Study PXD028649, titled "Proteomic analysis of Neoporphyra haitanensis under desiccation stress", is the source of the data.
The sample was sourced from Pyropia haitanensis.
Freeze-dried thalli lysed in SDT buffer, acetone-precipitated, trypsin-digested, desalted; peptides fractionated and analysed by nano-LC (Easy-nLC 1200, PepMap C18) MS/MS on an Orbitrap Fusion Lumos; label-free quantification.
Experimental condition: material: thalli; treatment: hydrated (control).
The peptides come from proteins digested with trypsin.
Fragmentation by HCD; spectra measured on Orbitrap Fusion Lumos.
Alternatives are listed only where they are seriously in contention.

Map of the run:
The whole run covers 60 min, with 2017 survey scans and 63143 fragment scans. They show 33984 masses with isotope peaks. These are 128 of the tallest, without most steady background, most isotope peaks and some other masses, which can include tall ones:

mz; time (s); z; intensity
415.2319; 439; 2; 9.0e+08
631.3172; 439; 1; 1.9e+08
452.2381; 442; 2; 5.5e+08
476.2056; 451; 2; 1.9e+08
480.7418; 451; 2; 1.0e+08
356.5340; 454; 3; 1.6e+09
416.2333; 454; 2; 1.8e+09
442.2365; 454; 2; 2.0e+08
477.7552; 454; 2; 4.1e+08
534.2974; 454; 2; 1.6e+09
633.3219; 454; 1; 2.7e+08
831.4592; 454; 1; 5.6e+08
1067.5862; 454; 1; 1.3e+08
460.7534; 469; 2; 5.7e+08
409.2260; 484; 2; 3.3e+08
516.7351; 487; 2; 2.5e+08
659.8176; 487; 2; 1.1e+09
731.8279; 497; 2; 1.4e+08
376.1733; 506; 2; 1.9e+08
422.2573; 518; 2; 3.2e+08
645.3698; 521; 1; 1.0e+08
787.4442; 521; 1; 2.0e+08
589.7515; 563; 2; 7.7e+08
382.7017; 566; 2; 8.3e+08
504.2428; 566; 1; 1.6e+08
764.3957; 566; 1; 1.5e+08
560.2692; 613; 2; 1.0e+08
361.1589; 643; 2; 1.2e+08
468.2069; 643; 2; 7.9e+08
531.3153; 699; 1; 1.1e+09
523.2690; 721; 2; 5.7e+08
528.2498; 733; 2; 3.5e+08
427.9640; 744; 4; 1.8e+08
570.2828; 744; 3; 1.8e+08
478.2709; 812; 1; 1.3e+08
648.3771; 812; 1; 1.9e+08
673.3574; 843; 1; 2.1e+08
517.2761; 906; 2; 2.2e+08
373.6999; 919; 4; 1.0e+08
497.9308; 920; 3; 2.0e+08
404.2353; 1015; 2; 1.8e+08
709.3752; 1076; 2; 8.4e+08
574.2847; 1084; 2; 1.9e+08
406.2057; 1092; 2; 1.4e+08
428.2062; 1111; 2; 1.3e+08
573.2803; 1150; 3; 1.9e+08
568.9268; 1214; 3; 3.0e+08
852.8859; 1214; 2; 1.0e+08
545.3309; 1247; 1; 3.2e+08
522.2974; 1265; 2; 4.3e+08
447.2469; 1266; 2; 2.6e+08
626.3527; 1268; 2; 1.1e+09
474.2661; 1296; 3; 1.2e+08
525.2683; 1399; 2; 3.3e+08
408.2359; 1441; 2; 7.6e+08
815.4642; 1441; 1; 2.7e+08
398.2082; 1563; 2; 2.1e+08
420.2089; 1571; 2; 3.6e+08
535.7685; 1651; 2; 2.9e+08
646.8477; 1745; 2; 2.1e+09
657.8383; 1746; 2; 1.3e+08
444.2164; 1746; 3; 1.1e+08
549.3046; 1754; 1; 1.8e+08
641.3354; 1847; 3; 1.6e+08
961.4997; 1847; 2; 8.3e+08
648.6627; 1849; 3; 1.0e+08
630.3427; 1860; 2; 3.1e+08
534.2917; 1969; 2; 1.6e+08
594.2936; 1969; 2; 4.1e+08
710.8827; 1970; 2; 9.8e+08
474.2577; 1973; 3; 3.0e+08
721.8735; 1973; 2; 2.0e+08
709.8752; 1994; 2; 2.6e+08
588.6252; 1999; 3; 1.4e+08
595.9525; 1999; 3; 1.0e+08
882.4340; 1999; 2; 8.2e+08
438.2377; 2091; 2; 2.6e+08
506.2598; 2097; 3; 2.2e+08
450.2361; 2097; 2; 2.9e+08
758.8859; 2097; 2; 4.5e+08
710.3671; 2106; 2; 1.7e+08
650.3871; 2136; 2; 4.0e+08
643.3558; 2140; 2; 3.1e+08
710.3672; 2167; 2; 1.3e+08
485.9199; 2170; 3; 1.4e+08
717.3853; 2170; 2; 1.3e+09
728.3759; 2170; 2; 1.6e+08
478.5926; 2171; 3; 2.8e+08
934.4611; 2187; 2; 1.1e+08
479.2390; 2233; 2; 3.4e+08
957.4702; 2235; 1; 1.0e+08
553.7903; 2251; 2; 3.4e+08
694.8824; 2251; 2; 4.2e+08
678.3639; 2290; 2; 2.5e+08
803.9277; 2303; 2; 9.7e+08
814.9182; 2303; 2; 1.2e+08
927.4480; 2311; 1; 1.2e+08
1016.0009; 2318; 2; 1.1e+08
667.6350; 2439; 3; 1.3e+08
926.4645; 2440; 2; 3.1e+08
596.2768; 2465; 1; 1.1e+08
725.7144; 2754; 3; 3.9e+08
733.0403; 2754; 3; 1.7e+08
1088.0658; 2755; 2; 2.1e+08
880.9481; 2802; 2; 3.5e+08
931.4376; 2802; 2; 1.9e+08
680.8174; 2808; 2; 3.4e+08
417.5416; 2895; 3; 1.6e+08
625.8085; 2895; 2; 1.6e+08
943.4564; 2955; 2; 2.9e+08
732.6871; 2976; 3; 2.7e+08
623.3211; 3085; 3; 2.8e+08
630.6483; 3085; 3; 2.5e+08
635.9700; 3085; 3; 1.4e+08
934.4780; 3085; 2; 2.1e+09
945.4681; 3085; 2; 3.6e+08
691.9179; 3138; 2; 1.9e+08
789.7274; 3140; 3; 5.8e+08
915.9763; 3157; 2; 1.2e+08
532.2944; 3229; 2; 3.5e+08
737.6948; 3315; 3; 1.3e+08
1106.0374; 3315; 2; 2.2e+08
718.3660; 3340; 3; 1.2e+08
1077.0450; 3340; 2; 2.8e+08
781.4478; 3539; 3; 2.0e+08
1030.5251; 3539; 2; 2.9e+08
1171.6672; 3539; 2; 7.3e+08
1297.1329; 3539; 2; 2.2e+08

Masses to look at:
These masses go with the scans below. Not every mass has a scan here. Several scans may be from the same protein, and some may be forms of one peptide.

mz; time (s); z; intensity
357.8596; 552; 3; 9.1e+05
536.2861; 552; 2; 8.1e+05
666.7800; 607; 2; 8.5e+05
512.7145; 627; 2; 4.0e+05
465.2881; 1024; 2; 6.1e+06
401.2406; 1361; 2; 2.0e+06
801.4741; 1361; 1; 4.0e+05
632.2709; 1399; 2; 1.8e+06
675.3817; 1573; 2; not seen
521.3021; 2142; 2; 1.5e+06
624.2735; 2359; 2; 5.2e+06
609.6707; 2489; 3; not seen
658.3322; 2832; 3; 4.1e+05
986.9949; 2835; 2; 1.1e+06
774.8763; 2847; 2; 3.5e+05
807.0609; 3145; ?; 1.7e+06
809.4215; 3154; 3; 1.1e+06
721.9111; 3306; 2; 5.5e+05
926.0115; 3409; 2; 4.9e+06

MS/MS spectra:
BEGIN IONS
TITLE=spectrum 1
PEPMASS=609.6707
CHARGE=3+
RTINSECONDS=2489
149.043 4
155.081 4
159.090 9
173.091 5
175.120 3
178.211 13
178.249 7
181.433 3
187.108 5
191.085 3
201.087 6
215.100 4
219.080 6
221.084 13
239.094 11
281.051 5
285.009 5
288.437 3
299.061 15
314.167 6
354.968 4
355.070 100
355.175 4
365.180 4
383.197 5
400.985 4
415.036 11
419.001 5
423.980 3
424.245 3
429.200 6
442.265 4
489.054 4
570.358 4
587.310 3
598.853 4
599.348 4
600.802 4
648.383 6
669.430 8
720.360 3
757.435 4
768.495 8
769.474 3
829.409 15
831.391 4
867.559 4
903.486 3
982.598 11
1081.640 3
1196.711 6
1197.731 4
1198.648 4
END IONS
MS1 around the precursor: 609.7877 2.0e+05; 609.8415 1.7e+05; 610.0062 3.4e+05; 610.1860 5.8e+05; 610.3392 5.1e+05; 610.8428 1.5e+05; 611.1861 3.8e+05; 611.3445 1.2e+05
Peak annotations: 442.265 -> y4, 570.358 -> y5 +K, 669.430 -> y6 +V, 768.495 -> y7 +V, 867.559 -> y8 +V, 982.598 -> y9 +D, 1081.640 -> y10 +V, 1196.711 -> y11 +D, 598.853 -> y11^2, 648.383 -> y12^2 +V, 201.087 -> b2 +EA, 314.167 -> b3 +L, 383.197 -> b4-H2O, 173.091 -> a2, 429.200 -> internal VDVD
Rank 1: EALSMVDVDVVVKPTPK (high)
Source protein: Uncharacterized protein (I4F81_004393, A0ACC3BW55, Pyropia yezoensis)

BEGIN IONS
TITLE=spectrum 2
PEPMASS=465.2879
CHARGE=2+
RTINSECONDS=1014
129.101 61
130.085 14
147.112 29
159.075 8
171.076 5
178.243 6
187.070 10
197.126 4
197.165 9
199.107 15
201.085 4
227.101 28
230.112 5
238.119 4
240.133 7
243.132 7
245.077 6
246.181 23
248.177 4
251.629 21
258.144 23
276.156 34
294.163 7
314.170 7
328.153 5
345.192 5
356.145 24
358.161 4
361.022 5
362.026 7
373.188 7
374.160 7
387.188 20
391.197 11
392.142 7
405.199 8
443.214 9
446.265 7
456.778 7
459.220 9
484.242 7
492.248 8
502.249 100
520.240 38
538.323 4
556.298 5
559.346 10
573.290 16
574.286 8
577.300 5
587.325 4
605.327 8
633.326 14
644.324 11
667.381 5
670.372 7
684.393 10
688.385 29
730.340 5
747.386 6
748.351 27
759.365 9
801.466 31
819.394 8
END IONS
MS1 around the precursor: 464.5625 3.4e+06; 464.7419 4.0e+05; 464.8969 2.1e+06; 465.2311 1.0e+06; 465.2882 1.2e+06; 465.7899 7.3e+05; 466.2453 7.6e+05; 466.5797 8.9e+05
Peak annotations: 147.112 -> y1 +K, 246.181 -> y2 +V, 446.265 -> y4 +AE, 559.346 -> y5 +L, 688.385 -> y6 +E, 801.466 -> y7 +L, 684.393 -> b6, 129.101 -> y1-H2O, 130.085 -> y1-NH3, 670.372 -> y6-H2O, 538.323 -> b5-NH3, 456.778 -> precursor-NH3^2
Rank 1: KLELAEVK (high)
Source protein: Uncharacterized protein (I4F81_010823, A0ACC3CDT1, Pyropia yezoensis)

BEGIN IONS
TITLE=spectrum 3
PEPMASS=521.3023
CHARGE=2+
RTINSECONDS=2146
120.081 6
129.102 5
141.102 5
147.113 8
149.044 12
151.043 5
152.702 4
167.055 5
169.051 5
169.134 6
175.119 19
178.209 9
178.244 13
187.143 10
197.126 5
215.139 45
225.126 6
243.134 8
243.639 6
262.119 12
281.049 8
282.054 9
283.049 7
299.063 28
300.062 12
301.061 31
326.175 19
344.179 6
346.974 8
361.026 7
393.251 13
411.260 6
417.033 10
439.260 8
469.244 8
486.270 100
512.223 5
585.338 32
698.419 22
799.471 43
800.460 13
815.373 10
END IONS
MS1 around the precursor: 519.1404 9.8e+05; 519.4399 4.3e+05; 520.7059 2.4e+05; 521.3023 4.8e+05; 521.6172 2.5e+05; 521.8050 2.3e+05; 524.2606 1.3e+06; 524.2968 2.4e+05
Peak annotations: 175.119 -> y1 +R, 486.270 -> y4 +PVD, 243.639 -> y4^2, 585.338 -> y5 +V, 698.419 -> y6 +L, 799.471 -> y7 +T, 243.134 -> b2 +EL, 344.179 -> b3 +T, 469.244 -> y4-NH3, 225.126 -> b2-H2O, 326.175 -> b3-H2O, 439.260 -> b4-H2O, 215.139 -> a2, 411.260 -> internal TLVP
Rank 1: ELTLVPVDR (high)
Source protein: Uncharacterized protein (I4F81_000303, A0ACC3BJE9, Pyropia yezoensis)

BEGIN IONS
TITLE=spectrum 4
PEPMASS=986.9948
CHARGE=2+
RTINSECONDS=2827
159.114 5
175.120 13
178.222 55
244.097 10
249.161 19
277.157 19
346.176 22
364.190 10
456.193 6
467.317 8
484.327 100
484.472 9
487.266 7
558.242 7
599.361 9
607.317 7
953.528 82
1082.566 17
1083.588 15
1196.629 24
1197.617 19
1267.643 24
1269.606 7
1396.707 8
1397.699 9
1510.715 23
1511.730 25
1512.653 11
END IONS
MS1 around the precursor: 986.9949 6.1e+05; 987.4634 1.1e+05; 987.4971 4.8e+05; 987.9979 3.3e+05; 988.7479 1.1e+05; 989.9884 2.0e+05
Peak annotations: 175.120 -> y1 +R, 484.327 -> y4 +PVL, 599.361 -> y5 +D, 953.528 -> y8 +PAW, 1082.566 -> y9 +E, 1196.629 -> y10 +N, 1267.643 -> y11 +A, 1396.707 -> y12 +E, 1510.715 -> y13 +N, 277.157 -> b2 +IY, 364.190 -> b3 +S, 346.176 -> b3-H2O, 249.161 -> a2, 244.097 -> internal NE, 1397.699 -> y12+i, 1511.730 -> y13+i
Rank 1: IYSVNEANEPAWDPVLR (high)
Source protein: fructose-bisphosphatase (K7WMY0, Pyropia haitanensis)

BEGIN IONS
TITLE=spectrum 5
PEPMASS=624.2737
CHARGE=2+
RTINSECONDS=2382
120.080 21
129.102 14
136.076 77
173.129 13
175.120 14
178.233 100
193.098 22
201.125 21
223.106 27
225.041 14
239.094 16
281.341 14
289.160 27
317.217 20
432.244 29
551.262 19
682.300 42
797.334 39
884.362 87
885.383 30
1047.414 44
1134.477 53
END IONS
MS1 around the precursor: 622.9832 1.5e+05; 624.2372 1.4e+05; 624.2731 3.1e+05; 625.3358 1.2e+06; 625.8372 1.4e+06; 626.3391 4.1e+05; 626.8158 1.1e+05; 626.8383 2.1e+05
Peak annotations: 175.120 -> y1 +R, 289.160 -> y3 +GG, 551.262 -> y5 +FD, 682.300 -> y6 +M, 797.334 -> y7 +D, 884.362 -> y8 +S, 1047.414 -> y9 +Y, 1134.477 -> y10 +S, 201.125 -> b2 +LS, 173.129 -> a2, 120.080 -> immonium F, 136.076 -> immonium Y
Rank 1: LSYSDMFDGGR (high)
Source protein: Uncharacterized protein (I4F81_010823, A0ACC3CDT1, Pyropia yezoensis)

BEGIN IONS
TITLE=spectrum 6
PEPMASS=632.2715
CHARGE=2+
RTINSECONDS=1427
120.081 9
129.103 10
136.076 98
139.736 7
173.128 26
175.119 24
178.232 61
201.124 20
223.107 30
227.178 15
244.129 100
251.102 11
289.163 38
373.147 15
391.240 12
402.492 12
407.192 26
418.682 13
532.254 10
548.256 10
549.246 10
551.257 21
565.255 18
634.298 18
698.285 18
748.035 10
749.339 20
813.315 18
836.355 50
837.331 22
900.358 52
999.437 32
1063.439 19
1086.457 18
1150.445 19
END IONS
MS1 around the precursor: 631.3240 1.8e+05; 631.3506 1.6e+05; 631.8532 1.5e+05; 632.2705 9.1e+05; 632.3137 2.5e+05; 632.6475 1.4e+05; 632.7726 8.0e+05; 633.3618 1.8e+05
Compared with scan 5, the neutral mass is about 16.00 Da heavier. The peaks in common include that scan's b2, y1, y3 and y5. Moved by the same mass: scan 5's y6 to 698.285, y7 to 813.315, y8 to 900.358.
Peak annotations: 175.119 -> y1 +R, 289.163 -> y3 +GG, 551.257 -> y5 +FD, 698.285 -> y6 +M(+15.99), 813.315 -> y7 +D, 900.358 -> y8 +S, 1150.445 -> y10 +SY, 201.124 -> b2 +LS, 634.298 -> y6-CH4SO, 836.355 -> y8-CH4SO, 1086.457 -> y10-CH4SO, 173.128 -> a2, 120.081 -> immonium F, 136.076 -> immonium Y
Rank 1: LSYSDM(+15.99)FDGGR (high)
Source protein: Uncharacterized protein (I4F81_010823, A0ACC3CDT1, Pyropia yezoensis)

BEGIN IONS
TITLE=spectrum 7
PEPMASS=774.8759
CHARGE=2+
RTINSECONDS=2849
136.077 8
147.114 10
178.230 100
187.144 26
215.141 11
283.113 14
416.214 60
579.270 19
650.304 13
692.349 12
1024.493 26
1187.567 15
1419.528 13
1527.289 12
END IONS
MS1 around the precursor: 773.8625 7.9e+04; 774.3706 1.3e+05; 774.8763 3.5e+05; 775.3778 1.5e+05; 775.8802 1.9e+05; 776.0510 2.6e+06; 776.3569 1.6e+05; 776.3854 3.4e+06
Peak annotations: 147.114 -> y1 +K, 416.214 -> y4 +PGD, 579.270 -> y5 +Y, 650.304 -> y6 +A, 1024.493 -> y10, 1187.567 -> y11 +Y, 215.141 -> b2 +TL, 187.144 -> a2, 136.077 -> immonium Y
Rank 1: TLM(+15.99)YGGLFAYPGDK (high)
Source protein: fructose-bisphosphatase (K7WMY0, Pyropia haitanensis)

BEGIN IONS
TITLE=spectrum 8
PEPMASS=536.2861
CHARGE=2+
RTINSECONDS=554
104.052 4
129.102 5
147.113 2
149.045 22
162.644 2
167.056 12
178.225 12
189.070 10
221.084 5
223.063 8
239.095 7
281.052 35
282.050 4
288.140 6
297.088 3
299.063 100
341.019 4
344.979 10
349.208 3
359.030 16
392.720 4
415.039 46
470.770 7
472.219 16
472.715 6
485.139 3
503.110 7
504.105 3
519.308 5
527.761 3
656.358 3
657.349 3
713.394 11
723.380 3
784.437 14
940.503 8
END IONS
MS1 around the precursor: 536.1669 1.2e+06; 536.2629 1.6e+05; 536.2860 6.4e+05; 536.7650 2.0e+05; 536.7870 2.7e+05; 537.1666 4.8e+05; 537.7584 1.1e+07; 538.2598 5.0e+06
Peak annotations: 147.113 -> y1 +K, 349.208 -> y3 +TT, 519.308 -> y5 +AV, 713.394 -> y7 +GH, 784.437 -> y8 +A, 392.720 -> y8^2, 940.503 -> y10 +GV, 470.770 -> y10^2, 189.070 -> b2 +MG, 288.140 -> b3 +V, 129.102 -> y1-H2O, 527.761 -> precursor-NH3^2, 104.052 -> immonium M
Rank 1: MGVAGHAVTTK (high)
Source protein: Uncharacterized protein (I4F81_006862, A0ACC3C2F2, Pyropia yezoensis)

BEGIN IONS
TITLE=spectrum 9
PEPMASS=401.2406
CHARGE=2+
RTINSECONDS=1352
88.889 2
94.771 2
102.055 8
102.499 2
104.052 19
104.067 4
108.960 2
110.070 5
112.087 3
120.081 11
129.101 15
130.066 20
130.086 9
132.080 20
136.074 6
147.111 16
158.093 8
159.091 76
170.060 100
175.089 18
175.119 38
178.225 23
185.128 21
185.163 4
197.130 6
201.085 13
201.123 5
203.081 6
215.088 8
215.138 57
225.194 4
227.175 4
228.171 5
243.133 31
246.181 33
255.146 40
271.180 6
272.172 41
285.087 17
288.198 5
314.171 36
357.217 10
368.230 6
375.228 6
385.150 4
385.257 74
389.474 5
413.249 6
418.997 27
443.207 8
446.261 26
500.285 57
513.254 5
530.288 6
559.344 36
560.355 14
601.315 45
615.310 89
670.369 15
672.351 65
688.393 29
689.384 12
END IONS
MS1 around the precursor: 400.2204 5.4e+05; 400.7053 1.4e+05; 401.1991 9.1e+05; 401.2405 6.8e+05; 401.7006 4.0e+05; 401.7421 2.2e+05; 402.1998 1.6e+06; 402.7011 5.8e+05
Compared with scan 2, this peptide measures about 128.09 Da lighter. Recurring here: scan 2's y1, y2, y4, y5 and y6.
Peak annotations: 147.111 -> y1 +K, 246.181 -> y2 +V, 375.228 -> y3 +E, 446.261 -> y4 +A, 559.344 -> y5 +L, 688.393 -> y6 +E, 243.133 -> b2 +LE, 129.101 -> y1-H2O, 130.086 -> y1-NH3, 228.171 -> y2-H2O, 357.217 -> y3-H2O, 670.369 -> y6-H2O, 215.138 -> a2, 314.171 -> internal ELA, 102.055 -> immonium E
Rank 1: LELAEVK (fairly high)
Source protein: Uncharacterized protein (I4F81_010823, A0ACC3CDT1, Pyropia yezoensis)

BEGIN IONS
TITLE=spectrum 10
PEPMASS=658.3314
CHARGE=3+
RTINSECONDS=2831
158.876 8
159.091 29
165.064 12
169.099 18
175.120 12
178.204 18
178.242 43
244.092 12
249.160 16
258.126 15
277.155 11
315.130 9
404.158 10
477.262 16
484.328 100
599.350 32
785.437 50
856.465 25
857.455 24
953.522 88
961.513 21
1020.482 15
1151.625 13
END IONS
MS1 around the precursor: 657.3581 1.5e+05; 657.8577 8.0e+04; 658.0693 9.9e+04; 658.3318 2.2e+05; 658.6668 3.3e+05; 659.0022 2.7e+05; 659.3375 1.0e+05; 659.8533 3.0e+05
The same neutral mass as scan 4, at another charge and at about the same time. Recurring here: scan 4's b2, y1, y4, y5 and y8.
Peak annotations: 175.120 -> y1 +R, 484.328 -> y4 +PVL, 599.350 -> y5 +D, 785.437 -> y6 +W, 856.465 -> y7 +A, 953.522 -> y8 +P, 477.262 -> y8^2, 277.155 -> b2 +IY, 1020.482 -> b9, 249.160 -> a2, 169.099 -> internal PA, 244.092 -> internal NE, 258.126 -> internal AW, 315.130 -> internal NEA, 159.091 -> immonium W
Rank 1: IYSVNEANEPAWDPVLR (fairly high)
Source protein: fructose-bisphosphatase (K7WMY0, Pyropia haitanensis)

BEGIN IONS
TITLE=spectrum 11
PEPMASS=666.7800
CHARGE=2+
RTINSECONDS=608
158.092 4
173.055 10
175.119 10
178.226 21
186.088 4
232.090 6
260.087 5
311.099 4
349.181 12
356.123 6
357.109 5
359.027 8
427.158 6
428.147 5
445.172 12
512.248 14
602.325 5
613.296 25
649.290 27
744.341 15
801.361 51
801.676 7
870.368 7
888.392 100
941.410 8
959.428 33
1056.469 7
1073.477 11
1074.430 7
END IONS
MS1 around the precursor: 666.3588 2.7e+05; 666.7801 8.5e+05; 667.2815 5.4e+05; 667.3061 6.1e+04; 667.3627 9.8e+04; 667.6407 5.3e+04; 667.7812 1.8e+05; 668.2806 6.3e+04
Peak annotations: 175.119 -> y1 +R, 349.181 -> y3 +SS, 512.248 -> y4 +Y, 613.296 -> y5 +T, 744.341 -> y6 +M, 801.361 -> y7 +G, 888.392 -> y8 +S, 959.428 -> y9 +A, 1073.477 -> y10 +N, 173.055 -> b2 +DG, 260.087 -> b3 +S, 445.172 -> b5 +NA, 158.092 -> y1-NH3, 870.368 -> y8-H2O, 941.410 -> y9-H2O, 356.123 -> b4-H2O, 357.109 -> b4-NH3, 427.158 -> b5-H2O, 428.147 -> b5-NH3, 232.090 -> a3, 186.088 -> internal NA
Rank 1: DGSNASGMTYSSR (high)
Source protein: fructose-bisphosphatase (K7WMY0, Pyropia haitanensis)

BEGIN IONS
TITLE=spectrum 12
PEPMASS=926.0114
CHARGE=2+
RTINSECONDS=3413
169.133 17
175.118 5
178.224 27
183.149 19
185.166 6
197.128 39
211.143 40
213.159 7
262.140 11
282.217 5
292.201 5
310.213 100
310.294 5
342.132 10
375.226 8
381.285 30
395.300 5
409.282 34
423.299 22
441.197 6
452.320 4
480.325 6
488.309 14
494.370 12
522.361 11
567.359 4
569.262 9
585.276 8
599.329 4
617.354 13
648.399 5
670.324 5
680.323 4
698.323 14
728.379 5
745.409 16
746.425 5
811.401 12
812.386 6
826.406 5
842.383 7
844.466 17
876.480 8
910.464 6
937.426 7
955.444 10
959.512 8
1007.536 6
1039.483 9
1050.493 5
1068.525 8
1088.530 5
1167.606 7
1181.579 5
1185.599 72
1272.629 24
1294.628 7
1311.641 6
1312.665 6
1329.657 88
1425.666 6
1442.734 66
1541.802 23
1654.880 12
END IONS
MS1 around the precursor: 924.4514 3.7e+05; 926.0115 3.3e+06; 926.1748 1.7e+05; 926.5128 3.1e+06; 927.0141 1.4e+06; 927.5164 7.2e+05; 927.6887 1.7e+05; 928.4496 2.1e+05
Peak annotations: 262.140 -> y2 +DK, 375.226 -> y3 +L, 488.309 -> y4 +L, 617.354 -> y5 +E, 745.409 -> y6 +Q, 844.466 -> y7 +V, 959.512 -> y8 +D, 1088.530 -> y9 +E, 1185.599 -> y10 +P, 1272.629 -> y11 +S, 1329.657 -> y12 +G, 1442.734 -> y13 +L, 1541.802 -> y14 +V, 1654.880 -> y15 +L, 876.480 -> y16^2 +P, 197.128 -> b2 +VP, 310.213 -> b3 +L, 409.282 -> b4 +V, 522.361 -> b5 +L, 1007.536 -> b10, 599.329 -> y5-H2O, 728.379 -> y6-NH3, 1167.606 -> y10-H2O, 1311.641 -> y12-H2O, 292.201 -> b3-H2O, 648.399 -> b7-H2O, 169.133 -> a2, 282.217 -> a3, 381.285 -> a4, 494.370 -> a5, 183.149 -> internal PL-CO, 185.166 -> internal LV-CO, 211.143 -> internal PL, 213.159 -> internal LV, 342.132 -> internal PED, 423.299 -> internal PLVL, 441.197 -> internal PEDV
Rank 1: VPLVLGSPEDVQELLDK (high)
Source protein: fructose-bisphosphatase (K7WMY0, Pyropia haitanensis)

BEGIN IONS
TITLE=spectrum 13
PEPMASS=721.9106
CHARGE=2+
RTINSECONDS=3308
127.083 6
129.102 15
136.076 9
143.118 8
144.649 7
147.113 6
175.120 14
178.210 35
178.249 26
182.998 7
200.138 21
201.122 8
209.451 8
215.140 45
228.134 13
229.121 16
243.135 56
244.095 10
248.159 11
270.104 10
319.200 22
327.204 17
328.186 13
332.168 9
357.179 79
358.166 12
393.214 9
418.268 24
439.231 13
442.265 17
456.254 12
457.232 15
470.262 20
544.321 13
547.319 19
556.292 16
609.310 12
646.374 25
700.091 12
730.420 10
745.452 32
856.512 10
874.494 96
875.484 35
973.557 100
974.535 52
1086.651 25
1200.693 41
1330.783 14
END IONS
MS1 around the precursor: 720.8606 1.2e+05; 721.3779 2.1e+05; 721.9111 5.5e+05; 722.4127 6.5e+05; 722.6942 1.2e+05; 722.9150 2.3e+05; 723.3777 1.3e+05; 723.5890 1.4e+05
Peak annotations: 147.113 -> y1 +K, 248.159 -> y2 +T, 319.200 -> y3 +A, 418.268 -> y4 +V, 547.319 -> y5 +E, 646.374 -> y6 +V, 745.452 -> y7 +V, 874.494 -> y8 +E, 973.557 -> y9 +V, 1086.651 -> y10 +L, 1200.693 -> y11 +N, 243.135 -> b2 +IE, 357.179 -> b3 +N, 470.262 -> b4 +L, 129.102 -> y1-H2O, 215.140 -> a2, 442.265 -> a4, 200.138 -> internal NL-CO, 201.122 -> internal VE-CO, 228.134 -> internal NL, 229.121 -> internal VE, 244.095 -> internal EN, 327.204 -> internal NLV, 328.186 -> internal VEV, 457.232 -> internal EVVE
Rank 1: IENLVEVVEVATK (high)
Source protein: Uncharacterized protein (I4F81_000303, A0ACC3BJE9, Pyropia yezoensis)

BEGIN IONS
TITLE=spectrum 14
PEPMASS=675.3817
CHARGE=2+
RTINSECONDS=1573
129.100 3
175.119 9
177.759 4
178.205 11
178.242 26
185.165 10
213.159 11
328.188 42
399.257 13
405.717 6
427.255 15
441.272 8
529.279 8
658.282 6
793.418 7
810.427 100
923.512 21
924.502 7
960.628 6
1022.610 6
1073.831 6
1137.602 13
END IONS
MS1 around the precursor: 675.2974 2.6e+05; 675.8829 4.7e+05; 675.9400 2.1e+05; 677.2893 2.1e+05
Peak annotations: 175.119 -> y1 +R, 810.427 -> y7, 405.717 -> y7^2, 923.512 -> y8 +I, 1137.602 -> y10 +DV, 213.159 -> b2 +VL, 328.188 -> b3 +D, 427.255 -> b4 +V, 185.165 -> a2, 441.272 -> internal LDVI
Rank 1: VLDVIPSSVHQR (fairly high)
Source protein: fructose-bisphosphatase (K7WMY0, Pyropia haitanensis)

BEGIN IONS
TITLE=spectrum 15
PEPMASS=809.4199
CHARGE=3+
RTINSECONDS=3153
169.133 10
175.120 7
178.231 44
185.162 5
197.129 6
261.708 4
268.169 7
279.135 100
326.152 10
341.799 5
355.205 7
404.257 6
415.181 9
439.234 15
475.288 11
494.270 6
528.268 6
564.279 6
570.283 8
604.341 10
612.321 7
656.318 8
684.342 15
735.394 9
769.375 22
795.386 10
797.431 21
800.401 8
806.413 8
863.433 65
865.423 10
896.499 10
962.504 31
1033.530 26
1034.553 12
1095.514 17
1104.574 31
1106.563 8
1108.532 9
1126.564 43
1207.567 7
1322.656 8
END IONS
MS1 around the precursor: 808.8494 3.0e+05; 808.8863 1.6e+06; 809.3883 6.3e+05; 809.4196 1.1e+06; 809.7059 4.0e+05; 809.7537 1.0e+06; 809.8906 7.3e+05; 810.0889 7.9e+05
Peak annotations: 806.413 -> y8, 863.433 -> y9 +G, 962.504 -> y10 +V, 1033.530 -> y11 +A, 1104.574 -> y12 +A, 415.181 -> b4, 684.342 -> b7 +LGV, 797.431 -> b8 +I, 896.499 -> b9 +V, 1126.564 -> b11 +DD, 1322.656 -> b13 +PV, 1108.532 -> b11-H2O, 169.133 -> internal PV-CO, 197.129 -> internal PV
Rank 1: GYGHLGVIVDDPVAAVGAM(+15.99)E(+14.02)AAGVK (very low)
Source protein: Uncharacterized protein (I4F81_003260, A0ACC3BS12, Pyropia yezoensis), if the peptide is right

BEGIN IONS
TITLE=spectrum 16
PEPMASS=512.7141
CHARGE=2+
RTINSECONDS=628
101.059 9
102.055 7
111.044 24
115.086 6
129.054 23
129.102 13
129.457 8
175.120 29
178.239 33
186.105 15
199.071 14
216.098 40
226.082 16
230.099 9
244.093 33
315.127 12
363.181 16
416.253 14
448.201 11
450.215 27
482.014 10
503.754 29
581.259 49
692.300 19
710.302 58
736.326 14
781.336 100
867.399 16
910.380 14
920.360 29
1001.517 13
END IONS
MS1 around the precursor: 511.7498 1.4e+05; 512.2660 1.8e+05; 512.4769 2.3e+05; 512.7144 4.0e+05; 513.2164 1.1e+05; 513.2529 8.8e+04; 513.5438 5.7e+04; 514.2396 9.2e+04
Peak annotations: 175.120 -> y1 +R, 363.181 -> y3 +GM, 450.215 -> y4 +S, 581.259 -> y5 +M, 710.302 -> y6 +E, 781.336 -> y7 +A, 910.380 -> y8 +E, 244.093 -> b2 +NE, 315.127 -> b3 +A, 226.082 -> b2-H2O, 216.098 -> a2, 102.055 -> immonium E
Rank 1: NEAEMSGMR (high)
Source protein: Uncharacterized protein (I4F81_000303, A0ACC3BJE9, Pyropia yezoensis)

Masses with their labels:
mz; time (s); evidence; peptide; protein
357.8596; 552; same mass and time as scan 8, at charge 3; MGVAGHAVTTK; Uncharacterized protein (A0ACC3C2F2)
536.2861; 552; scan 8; MGVAGHAVTTK; Uncharacterized protein (A0ACC3C2F2)
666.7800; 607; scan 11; DGSNASGMTYSSR; fructose-bisphosphatase (K7WMY0)
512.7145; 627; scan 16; NEAEMSGMR; Uncharacterized protein (A0ACC3BJE9)
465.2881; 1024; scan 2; KLELAEVK; Uncharacterized protein (A0ACC3CDT1)
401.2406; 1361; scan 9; LELAEVK; Uncharacterized protein (A0ACC3CDT1)
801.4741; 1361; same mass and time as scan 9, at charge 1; LELAEVK; Uncharacterized protein (A0ACC3CDT1)
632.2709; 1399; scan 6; LSYSDM(+15.99)FDGGR; Uncharacterized protein (A0ACC3CDT1)
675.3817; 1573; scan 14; VLDVIPSSVHQR; fructose-bisphosphatase (K7WMY0)
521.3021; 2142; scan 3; ELTLVPVDR; Uncharacterized protein (A0ACC3BJE9)
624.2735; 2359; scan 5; LSYSDMFDGGR; Uncharacterized protein (A0ACC3CDT1)
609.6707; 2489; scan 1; EALSMVDVDVVVKPTPK; Uncharacterized protein (A0ACC3BW55)
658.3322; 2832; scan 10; IYSVNEANEPAWDPVLR; fructose-bisphosphatase (K7WMY0)
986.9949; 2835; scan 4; IYSVNEANEPAWDPVLR; fructose-bisphosphatase (K7WMY0)
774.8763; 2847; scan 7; TLM(+15.99)YGGLFAYPGDK; fructose-bisphosphatase (K7WMY0)
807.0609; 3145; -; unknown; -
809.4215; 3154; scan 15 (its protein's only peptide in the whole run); GYGHLGVIVDDPVAAVGAM(+15.99)E(+14.02)AAGVK (only a guess); Uncharacterized protein (A0ACC3BS12), if the peptide is right (rests on one peptide)
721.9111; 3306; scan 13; IENLVEVVEVATK; Uncharacterized protein (A0ACC3BJE9)
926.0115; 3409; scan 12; VPLVLGSPEDVQELLDK; fructose-bisphosphatase (K7WMY0)

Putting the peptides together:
- Scans 2, 5, 6 and 9: 3 peptides of Uncharacterized protein (I4F81_010823, A0ACC3CDT1, Pyropia yezoensis). These scans cover residues 138-148 and 170-177 of its 215 residues.
- Scans 3, 13 and 16: 3 peptides of Uncharacterized protein (I4F81_000303, A0ACC3BJE9, Pyropia yezoensis). These scans cover residues 212-220, 431-443 and 456-464 of its 517 residues.
- Scans 4, 7, 10, 11, 12 and 14: 5 peptides of fructose-bisphosphatase (K7WMY0, Pyropia haitanensis). These scans cover residues 283-299, 307-319, 331-344 and 378-406 of its 412 residues.